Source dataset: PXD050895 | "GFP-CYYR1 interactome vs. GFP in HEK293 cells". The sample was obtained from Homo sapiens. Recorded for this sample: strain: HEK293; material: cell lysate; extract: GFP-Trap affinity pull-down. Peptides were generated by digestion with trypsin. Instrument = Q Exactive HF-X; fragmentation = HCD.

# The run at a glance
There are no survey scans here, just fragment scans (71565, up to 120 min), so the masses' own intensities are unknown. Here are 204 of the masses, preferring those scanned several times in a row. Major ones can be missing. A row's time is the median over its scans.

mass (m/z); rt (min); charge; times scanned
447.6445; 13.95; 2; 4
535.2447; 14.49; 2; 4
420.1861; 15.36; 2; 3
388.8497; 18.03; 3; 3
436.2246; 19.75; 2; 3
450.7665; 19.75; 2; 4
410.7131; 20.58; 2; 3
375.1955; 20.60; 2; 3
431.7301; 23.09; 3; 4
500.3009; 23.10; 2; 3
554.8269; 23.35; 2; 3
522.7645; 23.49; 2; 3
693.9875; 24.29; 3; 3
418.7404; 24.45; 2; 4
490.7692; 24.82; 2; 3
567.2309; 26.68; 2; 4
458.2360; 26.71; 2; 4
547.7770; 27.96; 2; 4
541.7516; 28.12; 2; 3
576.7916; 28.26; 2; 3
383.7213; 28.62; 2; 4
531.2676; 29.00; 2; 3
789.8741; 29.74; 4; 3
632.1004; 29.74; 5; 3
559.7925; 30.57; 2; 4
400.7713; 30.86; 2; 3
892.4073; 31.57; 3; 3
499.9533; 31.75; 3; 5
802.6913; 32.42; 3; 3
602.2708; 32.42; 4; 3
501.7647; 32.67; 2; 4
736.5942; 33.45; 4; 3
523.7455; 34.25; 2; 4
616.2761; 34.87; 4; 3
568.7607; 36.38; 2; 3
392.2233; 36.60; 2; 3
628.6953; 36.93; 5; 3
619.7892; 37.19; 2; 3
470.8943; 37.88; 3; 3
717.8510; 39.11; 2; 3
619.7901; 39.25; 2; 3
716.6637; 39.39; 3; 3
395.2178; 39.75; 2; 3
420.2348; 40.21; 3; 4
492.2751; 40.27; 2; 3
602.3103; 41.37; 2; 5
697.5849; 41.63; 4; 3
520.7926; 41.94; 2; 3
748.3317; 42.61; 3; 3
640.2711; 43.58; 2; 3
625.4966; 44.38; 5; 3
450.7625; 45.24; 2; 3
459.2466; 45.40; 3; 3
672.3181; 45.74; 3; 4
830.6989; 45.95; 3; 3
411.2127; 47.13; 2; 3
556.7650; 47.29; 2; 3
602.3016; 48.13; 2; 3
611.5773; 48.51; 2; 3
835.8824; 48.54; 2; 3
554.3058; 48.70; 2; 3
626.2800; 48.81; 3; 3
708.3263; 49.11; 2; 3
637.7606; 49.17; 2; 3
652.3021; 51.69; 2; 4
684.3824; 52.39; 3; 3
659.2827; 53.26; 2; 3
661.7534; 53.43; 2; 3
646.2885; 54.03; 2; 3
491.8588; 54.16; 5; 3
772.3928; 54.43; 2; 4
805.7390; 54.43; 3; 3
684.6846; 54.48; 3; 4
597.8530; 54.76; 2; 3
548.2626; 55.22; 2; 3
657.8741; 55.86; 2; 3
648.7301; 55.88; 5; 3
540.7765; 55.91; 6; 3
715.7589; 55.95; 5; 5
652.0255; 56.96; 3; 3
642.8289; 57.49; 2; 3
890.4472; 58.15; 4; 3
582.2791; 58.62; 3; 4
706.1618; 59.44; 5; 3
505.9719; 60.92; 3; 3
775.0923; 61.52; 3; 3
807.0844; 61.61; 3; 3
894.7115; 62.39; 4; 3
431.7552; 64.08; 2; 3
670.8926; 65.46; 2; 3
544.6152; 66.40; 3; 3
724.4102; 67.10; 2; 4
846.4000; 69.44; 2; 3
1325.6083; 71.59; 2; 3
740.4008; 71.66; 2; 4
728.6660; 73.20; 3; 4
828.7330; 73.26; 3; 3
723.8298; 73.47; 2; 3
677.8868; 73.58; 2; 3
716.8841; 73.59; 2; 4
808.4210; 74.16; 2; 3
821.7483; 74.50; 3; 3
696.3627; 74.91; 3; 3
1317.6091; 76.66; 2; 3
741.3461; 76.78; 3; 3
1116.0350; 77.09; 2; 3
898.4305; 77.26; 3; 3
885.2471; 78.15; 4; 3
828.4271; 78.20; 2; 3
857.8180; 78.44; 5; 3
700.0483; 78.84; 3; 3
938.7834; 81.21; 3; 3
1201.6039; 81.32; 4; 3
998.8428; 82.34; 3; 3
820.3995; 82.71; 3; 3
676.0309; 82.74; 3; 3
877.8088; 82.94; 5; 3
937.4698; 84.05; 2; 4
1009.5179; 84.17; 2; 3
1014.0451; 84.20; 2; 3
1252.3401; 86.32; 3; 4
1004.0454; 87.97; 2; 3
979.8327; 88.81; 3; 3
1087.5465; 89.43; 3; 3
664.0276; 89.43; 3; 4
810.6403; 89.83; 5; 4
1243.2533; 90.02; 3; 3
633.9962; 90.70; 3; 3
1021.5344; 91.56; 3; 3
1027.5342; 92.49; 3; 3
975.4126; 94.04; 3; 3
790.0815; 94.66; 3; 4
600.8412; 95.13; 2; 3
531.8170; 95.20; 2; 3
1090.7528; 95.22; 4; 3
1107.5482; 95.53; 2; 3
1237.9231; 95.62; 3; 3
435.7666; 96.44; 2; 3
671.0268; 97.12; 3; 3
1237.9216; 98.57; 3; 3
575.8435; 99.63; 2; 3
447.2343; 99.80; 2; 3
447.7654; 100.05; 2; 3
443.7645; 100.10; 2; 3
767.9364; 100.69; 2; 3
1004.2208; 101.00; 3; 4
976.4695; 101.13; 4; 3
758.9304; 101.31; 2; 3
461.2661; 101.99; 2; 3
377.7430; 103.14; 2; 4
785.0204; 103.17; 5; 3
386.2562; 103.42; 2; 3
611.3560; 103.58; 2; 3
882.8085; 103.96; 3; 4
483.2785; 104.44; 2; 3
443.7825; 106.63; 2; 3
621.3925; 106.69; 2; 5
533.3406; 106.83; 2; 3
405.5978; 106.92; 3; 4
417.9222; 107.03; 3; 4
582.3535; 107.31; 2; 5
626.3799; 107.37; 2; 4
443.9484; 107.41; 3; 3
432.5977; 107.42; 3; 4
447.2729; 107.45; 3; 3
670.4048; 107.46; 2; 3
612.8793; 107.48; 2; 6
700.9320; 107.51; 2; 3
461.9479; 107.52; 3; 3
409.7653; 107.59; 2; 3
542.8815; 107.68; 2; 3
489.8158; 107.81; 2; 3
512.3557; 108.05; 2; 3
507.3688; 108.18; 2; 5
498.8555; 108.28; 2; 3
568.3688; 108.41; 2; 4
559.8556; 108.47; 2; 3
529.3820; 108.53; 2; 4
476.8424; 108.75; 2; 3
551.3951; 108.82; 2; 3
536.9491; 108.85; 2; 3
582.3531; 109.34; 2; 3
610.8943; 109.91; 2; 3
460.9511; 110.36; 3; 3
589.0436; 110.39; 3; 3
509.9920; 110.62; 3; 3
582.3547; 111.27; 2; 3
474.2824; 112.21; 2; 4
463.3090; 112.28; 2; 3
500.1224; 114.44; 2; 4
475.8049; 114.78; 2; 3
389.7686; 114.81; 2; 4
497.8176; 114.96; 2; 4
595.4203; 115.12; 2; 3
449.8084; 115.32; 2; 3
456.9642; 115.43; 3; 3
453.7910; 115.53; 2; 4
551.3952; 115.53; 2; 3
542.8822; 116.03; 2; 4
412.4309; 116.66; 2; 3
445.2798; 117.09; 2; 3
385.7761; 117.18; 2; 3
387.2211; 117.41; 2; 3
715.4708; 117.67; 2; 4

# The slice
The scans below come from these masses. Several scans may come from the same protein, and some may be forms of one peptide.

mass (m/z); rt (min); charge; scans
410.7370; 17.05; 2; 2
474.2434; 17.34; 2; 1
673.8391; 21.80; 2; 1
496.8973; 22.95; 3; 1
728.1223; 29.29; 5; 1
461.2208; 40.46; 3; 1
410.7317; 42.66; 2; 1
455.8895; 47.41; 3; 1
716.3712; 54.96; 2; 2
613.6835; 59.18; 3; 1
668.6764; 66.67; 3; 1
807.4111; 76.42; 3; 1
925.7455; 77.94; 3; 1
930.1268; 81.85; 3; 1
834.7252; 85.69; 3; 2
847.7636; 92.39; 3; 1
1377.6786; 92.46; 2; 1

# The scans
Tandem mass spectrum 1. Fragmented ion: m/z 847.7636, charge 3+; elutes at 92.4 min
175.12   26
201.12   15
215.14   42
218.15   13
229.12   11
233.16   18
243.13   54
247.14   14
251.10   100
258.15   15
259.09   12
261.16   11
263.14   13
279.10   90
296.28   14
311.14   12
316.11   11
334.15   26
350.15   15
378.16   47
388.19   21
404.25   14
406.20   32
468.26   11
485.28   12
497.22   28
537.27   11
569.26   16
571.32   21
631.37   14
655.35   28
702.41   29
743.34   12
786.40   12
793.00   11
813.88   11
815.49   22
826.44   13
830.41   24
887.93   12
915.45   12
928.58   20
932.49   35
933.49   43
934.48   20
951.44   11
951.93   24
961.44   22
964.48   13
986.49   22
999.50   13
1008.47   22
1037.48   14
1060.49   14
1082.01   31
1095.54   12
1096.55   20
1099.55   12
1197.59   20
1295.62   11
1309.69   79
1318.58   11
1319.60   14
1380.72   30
Annotated peaks: {"218.15": "y2", "404.25": "y4", "631.37": "y6", "702.41": "y7", "815.49": "y8", "928.58": "y9", "243.13": "b2", "830.41": "b7", "961.44": "b8", "1060.49": "b9", "1318.58": "b11", "1197.59": "b21^2", "201.12": "y2-NH3", "215.14": "a2", "258.15": "int(SVA)", "1319.60": "b11 M+1"}
Candidate: ELRETNSMVEEFM(+15.99)LLANISVAK at M+1, 99%

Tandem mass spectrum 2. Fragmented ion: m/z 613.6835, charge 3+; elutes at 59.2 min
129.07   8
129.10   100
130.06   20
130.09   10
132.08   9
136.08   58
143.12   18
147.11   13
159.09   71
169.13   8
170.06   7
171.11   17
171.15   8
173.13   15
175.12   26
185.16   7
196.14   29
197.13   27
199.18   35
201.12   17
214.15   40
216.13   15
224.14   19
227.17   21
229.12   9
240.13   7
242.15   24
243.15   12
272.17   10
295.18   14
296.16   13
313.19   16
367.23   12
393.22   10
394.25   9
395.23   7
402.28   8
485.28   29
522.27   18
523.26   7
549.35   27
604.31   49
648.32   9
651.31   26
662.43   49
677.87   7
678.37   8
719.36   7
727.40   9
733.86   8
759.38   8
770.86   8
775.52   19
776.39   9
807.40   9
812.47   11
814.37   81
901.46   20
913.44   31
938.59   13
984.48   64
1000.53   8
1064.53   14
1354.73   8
Annotated peaks: {"147.11": "y1", "402.28": "y3", "549.35": "y4", "662.43": "y5", "775.52": "y6", "938.59": "y7", "1354.73": "y11", "677.87": "y11^2", "727.40": "y12^2", "216.13": "b2", "901.46": "b9", "1064.53": "b10", "129.10": "y1-H2O", "130.09": "y1-NH3", "136.08": "immonium Y", "678.37": "y11^2 M+1"}
Candidate: SKGIVSEEAYILFVRK, 99%

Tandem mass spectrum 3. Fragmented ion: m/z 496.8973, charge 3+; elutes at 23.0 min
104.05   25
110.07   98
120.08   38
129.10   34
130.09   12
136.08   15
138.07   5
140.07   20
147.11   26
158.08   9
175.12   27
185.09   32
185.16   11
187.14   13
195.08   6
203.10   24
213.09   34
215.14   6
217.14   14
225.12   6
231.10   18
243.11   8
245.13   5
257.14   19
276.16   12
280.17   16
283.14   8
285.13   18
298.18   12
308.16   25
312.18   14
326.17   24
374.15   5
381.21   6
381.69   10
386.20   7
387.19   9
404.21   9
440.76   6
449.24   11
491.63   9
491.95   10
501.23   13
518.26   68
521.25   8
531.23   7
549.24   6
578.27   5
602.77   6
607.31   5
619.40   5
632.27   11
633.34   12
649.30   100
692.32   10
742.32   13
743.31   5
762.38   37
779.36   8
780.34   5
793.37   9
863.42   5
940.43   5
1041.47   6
Annotated peaks: {"175.12": "y1", "312.18": "y2", "449.24": "y3", "225.12": "y3^2", "578.27": "y4", "692.32": "y5", "793.37": "y6", "940.43": "y7", "1041.47": "y8", "521.25": "y8^2", "602.77": "y9^2", "285.13": "b2", "549.24": "b4", "531.23": "b4-H2O", "779.36": "b6-H2O", "257.14": "a2", "110.07": "immonium H", "120.08": "immonium F", "136.08": "immonium Y"}
Candidate: HFYTFTNEHHR, 99%

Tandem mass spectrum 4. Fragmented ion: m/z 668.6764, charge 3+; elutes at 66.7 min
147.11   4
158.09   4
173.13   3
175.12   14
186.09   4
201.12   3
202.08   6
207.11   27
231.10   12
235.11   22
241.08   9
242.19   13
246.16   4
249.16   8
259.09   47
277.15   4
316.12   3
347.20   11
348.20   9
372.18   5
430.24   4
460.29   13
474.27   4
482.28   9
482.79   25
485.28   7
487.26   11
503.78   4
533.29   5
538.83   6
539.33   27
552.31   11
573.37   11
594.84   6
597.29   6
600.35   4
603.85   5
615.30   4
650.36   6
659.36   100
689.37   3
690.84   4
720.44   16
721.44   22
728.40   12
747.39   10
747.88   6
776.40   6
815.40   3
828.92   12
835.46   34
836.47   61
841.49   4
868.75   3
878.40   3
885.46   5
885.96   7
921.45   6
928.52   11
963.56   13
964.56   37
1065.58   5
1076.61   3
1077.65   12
Annotated peaks: {"175.12": "y1", "430.24": "y4", "487.26": "y5", "600.35": "y6", "728.40": "y8", "841.49": "y9", "928.52": "y10", "1065.58": "y11", "533.29": "y11^2", "690.84": "y14^2", "747.39": "y15^2", "828.92": "y16^2", "885.46": "y17^2", "235.11": "b2", "348.20": "b3", "158.09": "y1-NH3", "207.11": "a2", "885.96": "y17^2 M+1"}
Candidate: AYLYLDEAHSIGALGPTGR, 99%

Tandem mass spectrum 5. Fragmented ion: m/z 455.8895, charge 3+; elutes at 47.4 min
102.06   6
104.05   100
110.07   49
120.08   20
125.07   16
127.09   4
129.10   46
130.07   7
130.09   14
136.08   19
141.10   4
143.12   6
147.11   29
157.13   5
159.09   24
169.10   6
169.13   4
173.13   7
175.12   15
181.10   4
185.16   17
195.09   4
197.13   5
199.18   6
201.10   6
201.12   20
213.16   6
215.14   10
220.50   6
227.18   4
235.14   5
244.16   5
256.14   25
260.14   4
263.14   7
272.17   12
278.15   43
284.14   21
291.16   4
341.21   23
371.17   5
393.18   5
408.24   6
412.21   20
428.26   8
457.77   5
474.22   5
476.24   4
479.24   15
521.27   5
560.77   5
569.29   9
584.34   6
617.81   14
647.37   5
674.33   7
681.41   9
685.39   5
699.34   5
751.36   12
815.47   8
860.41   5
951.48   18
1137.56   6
Annotated peaks: {"147.11": "y1", "278.15": "y2", "393.18": "y3", "521.27": "y4", "751.36": "y6", "951.48": "y8", "476.24": "y8^2", "1137.56": "y9", "569.29": "y9^2", "617.81": "y10^2", "412.21": "y10^3", "129.10": "y1-H2O", "130.09": "y1-NH3", "260.14": "y2-H2O", "560.77": "y9-NH3^2", "201.10": "a2", "371.17": "int(PWS)", "474.22": "int(TEKD)", "102.06": "immonium E", "104.05": "immonium M", "159.09": "immonium W"}
Candidate: MPWSITEKDMK, 99%

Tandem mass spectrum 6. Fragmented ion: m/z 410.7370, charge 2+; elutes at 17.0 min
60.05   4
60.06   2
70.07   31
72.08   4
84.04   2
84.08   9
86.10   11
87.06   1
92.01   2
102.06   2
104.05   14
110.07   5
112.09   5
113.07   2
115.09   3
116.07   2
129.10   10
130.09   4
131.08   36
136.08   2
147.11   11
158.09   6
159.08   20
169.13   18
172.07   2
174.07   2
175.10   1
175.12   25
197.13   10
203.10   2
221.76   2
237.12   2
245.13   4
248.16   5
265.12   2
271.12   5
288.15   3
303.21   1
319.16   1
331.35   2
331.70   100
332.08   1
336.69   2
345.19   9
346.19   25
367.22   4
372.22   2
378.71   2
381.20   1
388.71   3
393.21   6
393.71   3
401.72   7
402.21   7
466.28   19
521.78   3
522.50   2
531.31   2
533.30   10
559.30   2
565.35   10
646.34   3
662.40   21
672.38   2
Annotated peaks: {"175.12": "y1", "303.21": "y2", "466.28": "y3", "565.35": "y4", "662.40": "y5", "331.70": "y5^2", "367.22": "y6^2", "159.08": "b2", "158.09": "y1-NH3", "60.05": "a1", "131.08": "a2", "169.13": "int(PV-CO)", "197.13": "int(PV)", "70.07": "immonium P", "72.08": "immonium V", "84.08": "immonium K-NH3", "112.09": "immonium R-NH3", "136.08": "immonium Y"}
Candidate: SAPVYKR, 99%

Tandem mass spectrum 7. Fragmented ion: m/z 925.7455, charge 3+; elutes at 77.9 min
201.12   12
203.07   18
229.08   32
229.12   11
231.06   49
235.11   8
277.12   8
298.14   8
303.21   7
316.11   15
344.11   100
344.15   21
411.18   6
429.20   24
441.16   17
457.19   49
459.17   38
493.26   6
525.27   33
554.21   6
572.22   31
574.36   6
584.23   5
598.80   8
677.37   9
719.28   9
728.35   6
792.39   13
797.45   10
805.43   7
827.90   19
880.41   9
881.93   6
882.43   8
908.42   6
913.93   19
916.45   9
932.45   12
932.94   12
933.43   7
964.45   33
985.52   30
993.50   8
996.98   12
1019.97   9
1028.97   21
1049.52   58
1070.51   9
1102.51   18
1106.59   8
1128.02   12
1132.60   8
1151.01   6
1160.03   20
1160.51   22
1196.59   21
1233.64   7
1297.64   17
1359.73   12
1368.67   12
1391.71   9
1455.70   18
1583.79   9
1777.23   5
Annotated peaks: {"303.21": "y2", "574.36": "y5", "677.37": "y6", "805.43": "y7", "1049.52": "y9", "525.27": "y9^2", "1196.59": "y10", "598.80": "y10^2", "1297.64": "y11", "1368.67": "y12", "1455.70": "y13", "728.35": "y13^2", "1583.79": "y15", "792.39": "y15^2", "827.90": "y16^2", "913.93": "y18^2", "964.45": "y19^2", "1028.97": "y20^2", "1102.51": "y21^2", "1160.03": "y22^2", "229.08": "b2", "344.11": "b3", "457.19": "b4", "572.22": "b5", "719.28": "b6", "985.52": "y9-CH4SO", "493.26": "y9-CH4SO^2", "1132.60": "y10-CH4SO", "1233.64": "y11-CH4SO", "1391.71": "y13-CH4SO", "881.93": "y18-CH4SO^2", "932.45": "y19-CH4SO^2", "996.98": "y20-CH4SO^2", "1019.97": "y20-H2O^2", "1070.51": "y21-CH4SO^2", "1128.02": "y22-CH4SO^2", "1151.01": "y22-H2O^2", "554.21": "b5-H2O", "316.11": "a3", "429.20": "a4", "201.12": "int(DL-CO)", "203.07": "int(DD-CO)", "229.12": "int(DL)", "231.06": "int(DD)", "277.12": "int(FE)", "344.15": "int(DDL)", "459.17": "int(DDLD)", "882.43": "y18-CH4SO^2 M+1"}
Candidate: (+42.01)-ADDLDFETGDAGASATFPM(+15.99)QCSALRK, 99%

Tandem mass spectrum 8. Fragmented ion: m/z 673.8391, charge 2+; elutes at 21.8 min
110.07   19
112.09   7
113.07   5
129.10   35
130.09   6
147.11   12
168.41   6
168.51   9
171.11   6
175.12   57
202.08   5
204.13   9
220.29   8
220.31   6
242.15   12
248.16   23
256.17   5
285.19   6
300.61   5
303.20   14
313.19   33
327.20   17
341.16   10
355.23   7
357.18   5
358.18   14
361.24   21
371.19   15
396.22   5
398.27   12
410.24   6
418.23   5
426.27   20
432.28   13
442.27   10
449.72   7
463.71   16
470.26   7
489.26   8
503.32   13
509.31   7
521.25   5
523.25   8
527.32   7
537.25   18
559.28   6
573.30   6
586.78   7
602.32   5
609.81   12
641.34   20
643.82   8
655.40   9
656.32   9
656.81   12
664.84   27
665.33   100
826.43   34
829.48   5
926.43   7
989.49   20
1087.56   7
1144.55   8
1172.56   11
Annotated peaks: {"175.12": "y1", "826.43": "y7", "989.49": "y8", "573.30": "y9^2", "202.08": "b2", "358.18": "b3", "521.25": "b4", "926.43": "b8", "463.71": "b8^2", "537.25": "b9^2", "1172.56": "b10", "586.78": "b10^2", "341.16": "b3-NH3", "664.84": "precursor-H2O^2", "665.33": "precursor-NH3^2", "110.07": "immonium H", "112.09": "immonium R-NH3"}
Candidate: NSRYPNGHFVR, 99%

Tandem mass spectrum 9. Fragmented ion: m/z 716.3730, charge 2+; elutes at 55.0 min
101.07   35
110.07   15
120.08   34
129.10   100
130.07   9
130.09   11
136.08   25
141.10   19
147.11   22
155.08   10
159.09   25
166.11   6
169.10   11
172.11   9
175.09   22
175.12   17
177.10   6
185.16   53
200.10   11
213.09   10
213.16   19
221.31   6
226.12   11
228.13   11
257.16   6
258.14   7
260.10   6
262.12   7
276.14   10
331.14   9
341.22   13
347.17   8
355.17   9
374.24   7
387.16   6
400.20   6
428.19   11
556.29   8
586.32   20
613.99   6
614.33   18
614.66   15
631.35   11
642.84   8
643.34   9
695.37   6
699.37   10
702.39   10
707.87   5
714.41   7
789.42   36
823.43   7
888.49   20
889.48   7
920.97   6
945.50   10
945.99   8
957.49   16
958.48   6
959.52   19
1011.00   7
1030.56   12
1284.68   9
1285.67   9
Annotated peaks: {"175.12": "y1", "631.35": "y7", "702.39": "y8", "789.42": "y9", "888.49": "y10", "959.52": "y11", "1030.56": "y12", "331.14": "b3", "614.33": "y7-NH3", "707.87": "precursor-NH3^2", "258.14": "int(AVS)", "159.09": "immonium W"}
Candidate: WGSAAAVSAAAAAATR, 99%

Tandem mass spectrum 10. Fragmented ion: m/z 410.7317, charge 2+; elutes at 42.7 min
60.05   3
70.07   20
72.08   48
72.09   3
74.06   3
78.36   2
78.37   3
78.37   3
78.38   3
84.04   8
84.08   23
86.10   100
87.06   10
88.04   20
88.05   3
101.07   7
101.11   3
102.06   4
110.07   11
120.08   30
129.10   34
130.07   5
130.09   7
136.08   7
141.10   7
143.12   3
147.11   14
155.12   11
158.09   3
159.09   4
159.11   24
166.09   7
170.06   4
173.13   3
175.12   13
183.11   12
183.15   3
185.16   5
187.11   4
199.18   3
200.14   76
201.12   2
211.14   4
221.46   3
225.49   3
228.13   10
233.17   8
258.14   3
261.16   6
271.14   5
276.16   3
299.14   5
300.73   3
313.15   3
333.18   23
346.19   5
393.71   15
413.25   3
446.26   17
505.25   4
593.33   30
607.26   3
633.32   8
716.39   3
Annotated peaks: {"147.11": "y1", "276.16": "y2", "333.18": "y3", "446.26": "y4", "593.33": "y5", "228.13": "b2", "129.10": "y1-H2O", "130.09": "y1-NH3", "258.14": "y2-H2O", "87.06": "a1", "200.14": "a2", "233.17": "int(IF-CO)", "261.16": "int(IF)", "84.04": "immonium E-H2O", "84.08": "immonium K-NH3", "86.10": "immonium L/I", "101.11": "immonium K", "102.06": "immonium E", "120.08": "immonium F"}
Candidate: NIFLGEK, 99%

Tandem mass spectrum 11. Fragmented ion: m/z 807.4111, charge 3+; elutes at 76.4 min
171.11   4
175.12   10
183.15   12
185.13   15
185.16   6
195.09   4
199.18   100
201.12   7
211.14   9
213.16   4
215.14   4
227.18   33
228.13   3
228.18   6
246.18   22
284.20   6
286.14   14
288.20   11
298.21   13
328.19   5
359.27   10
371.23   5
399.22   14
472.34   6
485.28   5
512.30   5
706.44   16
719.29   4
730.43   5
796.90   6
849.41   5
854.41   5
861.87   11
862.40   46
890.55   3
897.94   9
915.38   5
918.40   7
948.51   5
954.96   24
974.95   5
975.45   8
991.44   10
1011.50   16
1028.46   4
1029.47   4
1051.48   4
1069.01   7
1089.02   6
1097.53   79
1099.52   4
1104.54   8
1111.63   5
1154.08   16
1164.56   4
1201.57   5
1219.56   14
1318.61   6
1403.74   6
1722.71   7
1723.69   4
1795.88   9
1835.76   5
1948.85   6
Annotated peaks: {"246.18": "y2", "359.27": "y3", "472.34": "y4", "730.43": "y6", "796.90": "y13^2", "854.41": "y14^2", "897.94": "y15^2", "954.96": "y16^2", "1011.50": "y17^2", "1069.01": "y18^2", "1097.53": "y19^2", "1154.08": "y20^2", "227.18": "b2", "284.20": "b3", "399.22": "b4", "512.30": "b5", "1948.85": "b17", "974.95": "b17^2", "1089.02": "y19-NH3^2", "199.18": "a2", "371.23": "a4", "171.11": "int(LG)", "185.16": "int(IV-CO)", "213.16": "int(IV)", "228.13": "int(IN)", "286.14": "int(LGD)", "975.45": "b17^2 M+1"}
Candidate: ILGDINSDFTRVDEDEEIIVK, 99%

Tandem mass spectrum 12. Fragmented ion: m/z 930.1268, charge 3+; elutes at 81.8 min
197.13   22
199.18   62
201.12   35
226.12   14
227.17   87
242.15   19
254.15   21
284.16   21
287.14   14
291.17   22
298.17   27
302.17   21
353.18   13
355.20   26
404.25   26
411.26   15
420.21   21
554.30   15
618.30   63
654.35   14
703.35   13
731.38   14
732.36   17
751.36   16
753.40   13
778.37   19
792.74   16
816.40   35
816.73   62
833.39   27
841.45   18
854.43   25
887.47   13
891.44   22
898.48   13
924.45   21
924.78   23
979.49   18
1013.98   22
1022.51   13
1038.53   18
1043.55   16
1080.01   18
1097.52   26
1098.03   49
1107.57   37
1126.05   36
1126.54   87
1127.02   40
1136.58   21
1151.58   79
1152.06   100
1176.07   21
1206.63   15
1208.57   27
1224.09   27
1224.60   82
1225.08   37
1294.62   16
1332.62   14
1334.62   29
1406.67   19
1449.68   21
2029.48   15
Annotated peaks: {"291.17": "y3", "420.21": "y4", "833.39": "y8", "1038.53": "y19^2", "1151.58": "y21^2", "1208.57": "y22^2", "1294.62": "y24^2", "201.12": "b2", "302.17": "b3", "284.16": "b3-H2O", "355.20": "b4-H2O", "1176.07": "b22-H2O^2", "924.45": "precursor-NH3^3"}
Candidate: SLTANPELIDRLACLSEEGNEIESGK, 90%

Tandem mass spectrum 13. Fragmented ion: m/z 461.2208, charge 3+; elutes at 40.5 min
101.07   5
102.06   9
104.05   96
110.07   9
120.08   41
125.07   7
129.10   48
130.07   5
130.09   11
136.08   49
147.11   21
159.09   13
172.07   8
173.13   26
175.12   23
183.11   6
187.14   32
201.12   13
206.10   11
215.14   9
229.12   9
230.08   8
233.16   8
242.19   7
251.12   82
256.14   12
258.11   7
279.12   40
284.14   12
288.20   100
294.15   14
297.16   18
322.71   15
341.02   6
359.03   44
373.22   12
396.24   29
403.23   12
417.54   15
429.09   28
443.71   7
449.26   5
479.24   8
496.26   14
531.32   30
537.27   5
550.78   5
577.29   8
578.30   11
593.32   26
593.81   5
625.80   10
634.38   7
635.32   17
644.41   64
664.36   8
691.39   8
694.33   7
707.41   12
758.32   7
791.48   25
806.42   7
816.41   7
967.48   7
Relative to scan 5, the neutral mass is about 15.99 Da heavier. Shared peaks include that scan's y1. Shifted by that mass, divided by the ion's charge: scan 5's y2 to 294.15, y4 to 537.27, y8 to 967.48, y10^2 to 625.80, y10^3 to 417.54.
Annotated peaks: {"147.11": "y1", "294.15": "y2", "537.27": "y4", "967.48": "y8", "625.80": "y10^2", "417.54": "y10^3", "129.10": "y1-H2O", "130.09": "y1-NH3", "102.06": "immonium E", "104.05": "immonium M", "159.09": "immonium W"}
Candidate: MPWSITEKDM(+15.99)K, 90%
Likely co-fragmented peptide: MFLKDLR, charge 2, m/z 461.76; its peaks: y1 175.12, b2 279.12, y2 288.20, y3 403.23, y4 531.32, b5 635.32, y5 644.41, y6 791.48

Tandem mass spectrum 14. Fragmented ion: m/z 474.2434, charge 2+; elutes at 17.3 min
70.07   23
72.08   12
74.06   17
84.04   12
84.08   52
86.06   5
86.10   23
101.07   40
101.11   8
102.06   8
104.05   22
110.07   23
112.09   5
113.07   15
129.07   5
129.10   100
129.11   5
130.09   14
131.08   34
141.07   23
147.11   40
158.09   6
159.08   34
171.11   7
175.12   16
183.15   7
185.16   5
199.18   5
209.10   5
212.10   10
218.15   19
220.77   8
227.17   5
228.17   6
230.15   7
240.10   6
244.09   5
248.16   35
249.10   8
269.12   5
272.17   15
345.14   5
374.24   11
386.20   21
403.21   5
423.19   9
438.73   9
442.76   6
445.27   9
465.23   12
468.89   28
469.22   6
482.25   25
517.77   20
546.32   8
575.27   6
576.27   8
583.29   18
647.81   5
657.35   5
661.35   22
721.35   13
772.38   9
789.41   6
Annotated peaks: {"147.11": "y1", "218.15": "y2", "789.41": "y7", "159.08": "b2", "345.14": "b4", "129.10": "y1-H2O", "130.09": "y1-NH3", "772.38": "y7-NH3", "386.20": "y7-H2O^2", "141.07": "b2-H2O", "74.06": "a1", "131.08": "a2", "244.09": "int(GEG)", "84.04": "immonium E-H2O", "84.08": "immonium K-NH3", "101.07": "immonium Q", "101.11": "immonium K", "102.06": "immonium E"}
Candidate: TGEGEQKAK, 50%; or SAWRHYK, 10%

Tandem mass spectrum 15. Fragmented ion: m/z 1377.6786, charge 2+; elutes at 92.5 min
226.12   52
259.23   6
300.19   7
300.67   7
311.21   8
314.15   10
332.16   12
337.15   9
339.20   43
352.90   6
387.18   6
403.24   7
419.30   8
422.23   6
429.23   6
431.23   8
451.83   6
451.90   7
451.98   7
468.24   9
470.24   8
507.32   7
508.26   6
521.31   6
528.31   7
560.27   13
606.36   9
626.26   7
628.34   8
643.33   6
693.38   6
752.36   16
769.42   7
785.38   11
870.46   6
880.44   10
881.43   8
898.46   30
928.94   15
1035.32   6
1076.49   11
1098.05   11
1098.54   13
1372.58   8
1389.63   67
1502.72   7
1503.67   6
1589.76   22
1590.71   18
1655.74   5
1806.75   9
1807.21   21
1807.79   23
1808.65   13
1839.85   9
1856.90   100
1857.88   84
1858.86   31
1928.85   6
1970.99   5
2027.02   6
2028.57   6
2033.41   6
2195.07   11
Annotated peaks: {"528.31": "y5", "643.33": "y6", "1076.49": "y10", "1389.63": "y13", "1502.72": "y14", "1589.76": "y15", "1856.90": "y18", "928.94": "y18^2", "2195.07": "y21", "1098.05": "y21^2", "332.16": "b3", "431.23": "b4", "560.27": "b5", "785.38": "b7", "898.46": "b8", "1372.58": "y13-NH3", "1839.85": "y18-NH3", "314.15": "b3-H2O", "880.44": "b8-H2O", "881.43": "b8-NH3", "403.24": "a4", "226.12": "int(PQ)", "300.19": "int(SLV)", "339.20": "int(PQI)", "429.23": "int(SLVE)", "468.24": "int(EPQI)", "606.36": "int(PQIPGI)"}
Candidate: MSLVEPQIPGISIPTDTSNMDLNGPK, 90%

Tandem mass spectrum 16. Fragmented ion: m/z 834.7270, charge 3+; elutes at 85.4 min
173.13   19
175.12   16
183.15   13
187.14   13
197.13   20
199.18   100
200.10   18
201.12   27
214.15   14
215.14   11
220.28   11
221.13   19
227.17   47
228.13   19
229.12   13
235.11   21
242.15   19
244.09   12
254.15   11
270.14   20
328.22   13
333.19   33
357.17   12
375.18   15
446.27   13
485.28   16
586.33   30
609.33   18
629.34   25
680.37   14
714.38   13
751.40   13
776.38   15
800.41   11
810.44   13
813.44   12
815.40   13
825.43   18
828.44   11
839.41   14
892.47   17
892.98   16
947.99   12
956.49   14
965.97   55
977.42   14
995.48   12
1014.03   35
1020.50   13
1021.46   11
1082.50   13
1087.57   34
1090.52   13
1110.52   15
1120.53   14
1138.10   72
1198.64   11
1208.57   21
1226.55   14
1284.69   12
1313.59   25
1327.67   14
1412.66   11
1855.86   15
Annotated peaks: {"333.19": "y2", "446.27": "y3", "609.33": "y4", "680.37": "y5", "751.40": "y6", "995.48": "y8", "1082.50": "y9", "1226.55": "y11", "1313.59": "y12", "1412.66": "y13", "375.18": "b4", "977.42": "b9", "1208.57": "y11-H2O", "270.14": "b3-H2O", "357.17": "b4-H2O"}
Candidate: SSLSPDDQFLVSGSSDEAAYIWK, 99%

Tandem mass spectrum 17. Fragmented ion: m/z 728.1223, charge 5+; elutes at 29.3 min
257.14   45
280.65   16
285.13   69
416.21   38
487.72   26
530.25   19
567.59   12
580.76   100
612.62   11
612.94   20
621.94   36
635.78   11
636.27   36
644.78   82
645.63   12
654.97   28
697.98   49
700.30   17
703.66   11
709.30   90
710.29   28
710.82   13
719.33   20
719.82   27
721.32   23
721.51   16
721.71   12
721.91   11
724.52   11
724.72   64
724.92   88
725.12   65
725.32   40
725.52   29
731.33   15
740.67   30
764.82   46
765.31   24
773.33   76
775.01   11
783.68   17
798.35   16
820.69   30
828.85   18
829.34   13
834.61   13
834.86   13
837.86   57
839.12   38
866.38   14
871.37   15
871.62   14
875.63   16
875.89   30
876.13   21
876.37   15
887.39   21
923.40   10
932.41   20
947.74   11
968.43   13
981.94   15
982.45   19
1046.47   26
Annotated peaks: {"280.65": "y4^2", "487.72": "y8^2", "580.76": "y10^2", "644.78": "y11^2", "709.30": "y12^2", "773.33": "y13^2", "837.86": "y14^2", "887.39": "y15^2", "775.01": "y19^3", "820.69": "y20^3", "866.38": "y21^3", "285.13": "b2", "567.59": "b13^3", "932.41": "b14^2", "621.94": "b14^3", "981.94": "b15^2", "654.97": "b15^3", "1046.47": "b16^2", "697.98": "b16^3", "740.67": "b17^3", "783.68": "b18^3", "635.78": "y11-H2O^2", "636.27": "y11-NH3^2", "700.30": "y12-H2O^2", "764.82": "y13-NH3^2", "828.85": "y14-H2O^2", "829.34": "y14-NH3^2", "923.40": "b14-H2O^2", "257.14": "a2", "724.52": "precursor-H2O^5", "724.72": "precursor-NH3^5", "724.92": "precursor-NH3^5 M+1", "725.12": "precursor-NH3^5 M+2", "725.32": "precursor-NH3^5 M+3", "982.45": "b15^2 M+1"}
Candidate: HFYTFTNEHHRETYVEQEQGENANDRNDR, 90%

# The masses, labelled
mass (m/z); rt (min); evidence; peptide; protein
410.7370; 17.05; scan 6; SAPVYKR; DIS3
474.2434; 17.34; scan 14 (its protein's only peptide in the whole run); TGEGEQKAK (uncertain); TDRD6, if the peptide is right (rests on one peptide)
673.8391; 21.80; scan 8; NSRYPNGHFVR; DIS3
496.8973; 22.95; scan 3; HFYTFTNEHHR; DIS3
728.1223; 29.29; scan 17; HFYTFTNEHHRETYVEQEQGENANDRNDR; DIS3
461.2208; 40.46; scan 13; MPWSITEKDM(+15.99)K; DIS3
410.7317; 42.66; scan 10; NIFLGEK; PELI1 (or a close relative)
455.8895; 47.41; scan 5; MPWSITEKDMK; DIS3
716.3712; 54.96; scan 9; WGSAAAVSAAAAAATR; CARNMT1
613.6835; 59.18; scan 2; SKGIVSEEAYILFVRK; DIS3
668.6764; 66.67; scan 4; AYLYLDEAHSIGALGPTGR; SPTLC2
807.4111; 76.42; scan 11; ILGDINSDFTRVDEDEEIIVK; CCZ1
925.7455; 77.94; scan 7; (+42.01)-ADDLDFETGDAGASATFPM(+15.99)QCSALRK; EIF5A (or a close relative)
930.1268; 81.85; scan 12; SLTANPELIDRLACLSEEGNEIESGK; DIS3
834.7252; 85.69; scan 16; SSLSPDDQFLVSGSSDEAAYIWK; DTL
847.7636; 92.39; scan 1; ELRETNSMVEEFM(+15.99)LLANISVAK at M+1; DIS3
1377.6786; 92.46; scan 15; MSLVEPQIPGISIPTDTSNMDLNGPK; DIS3

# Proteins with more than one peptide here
- Scans 1, 2, 3, 5, 6, 8, 12, 13, 15 and 17: 9 peptides of Exosome complex exonuclease RRP44 (DIS3, Q9Y2L1). These scans cover residues 102-108, 119-147, 200-225, 408-418, 455-465, 655-676, 842-857 and 925-950 of its 958 residues.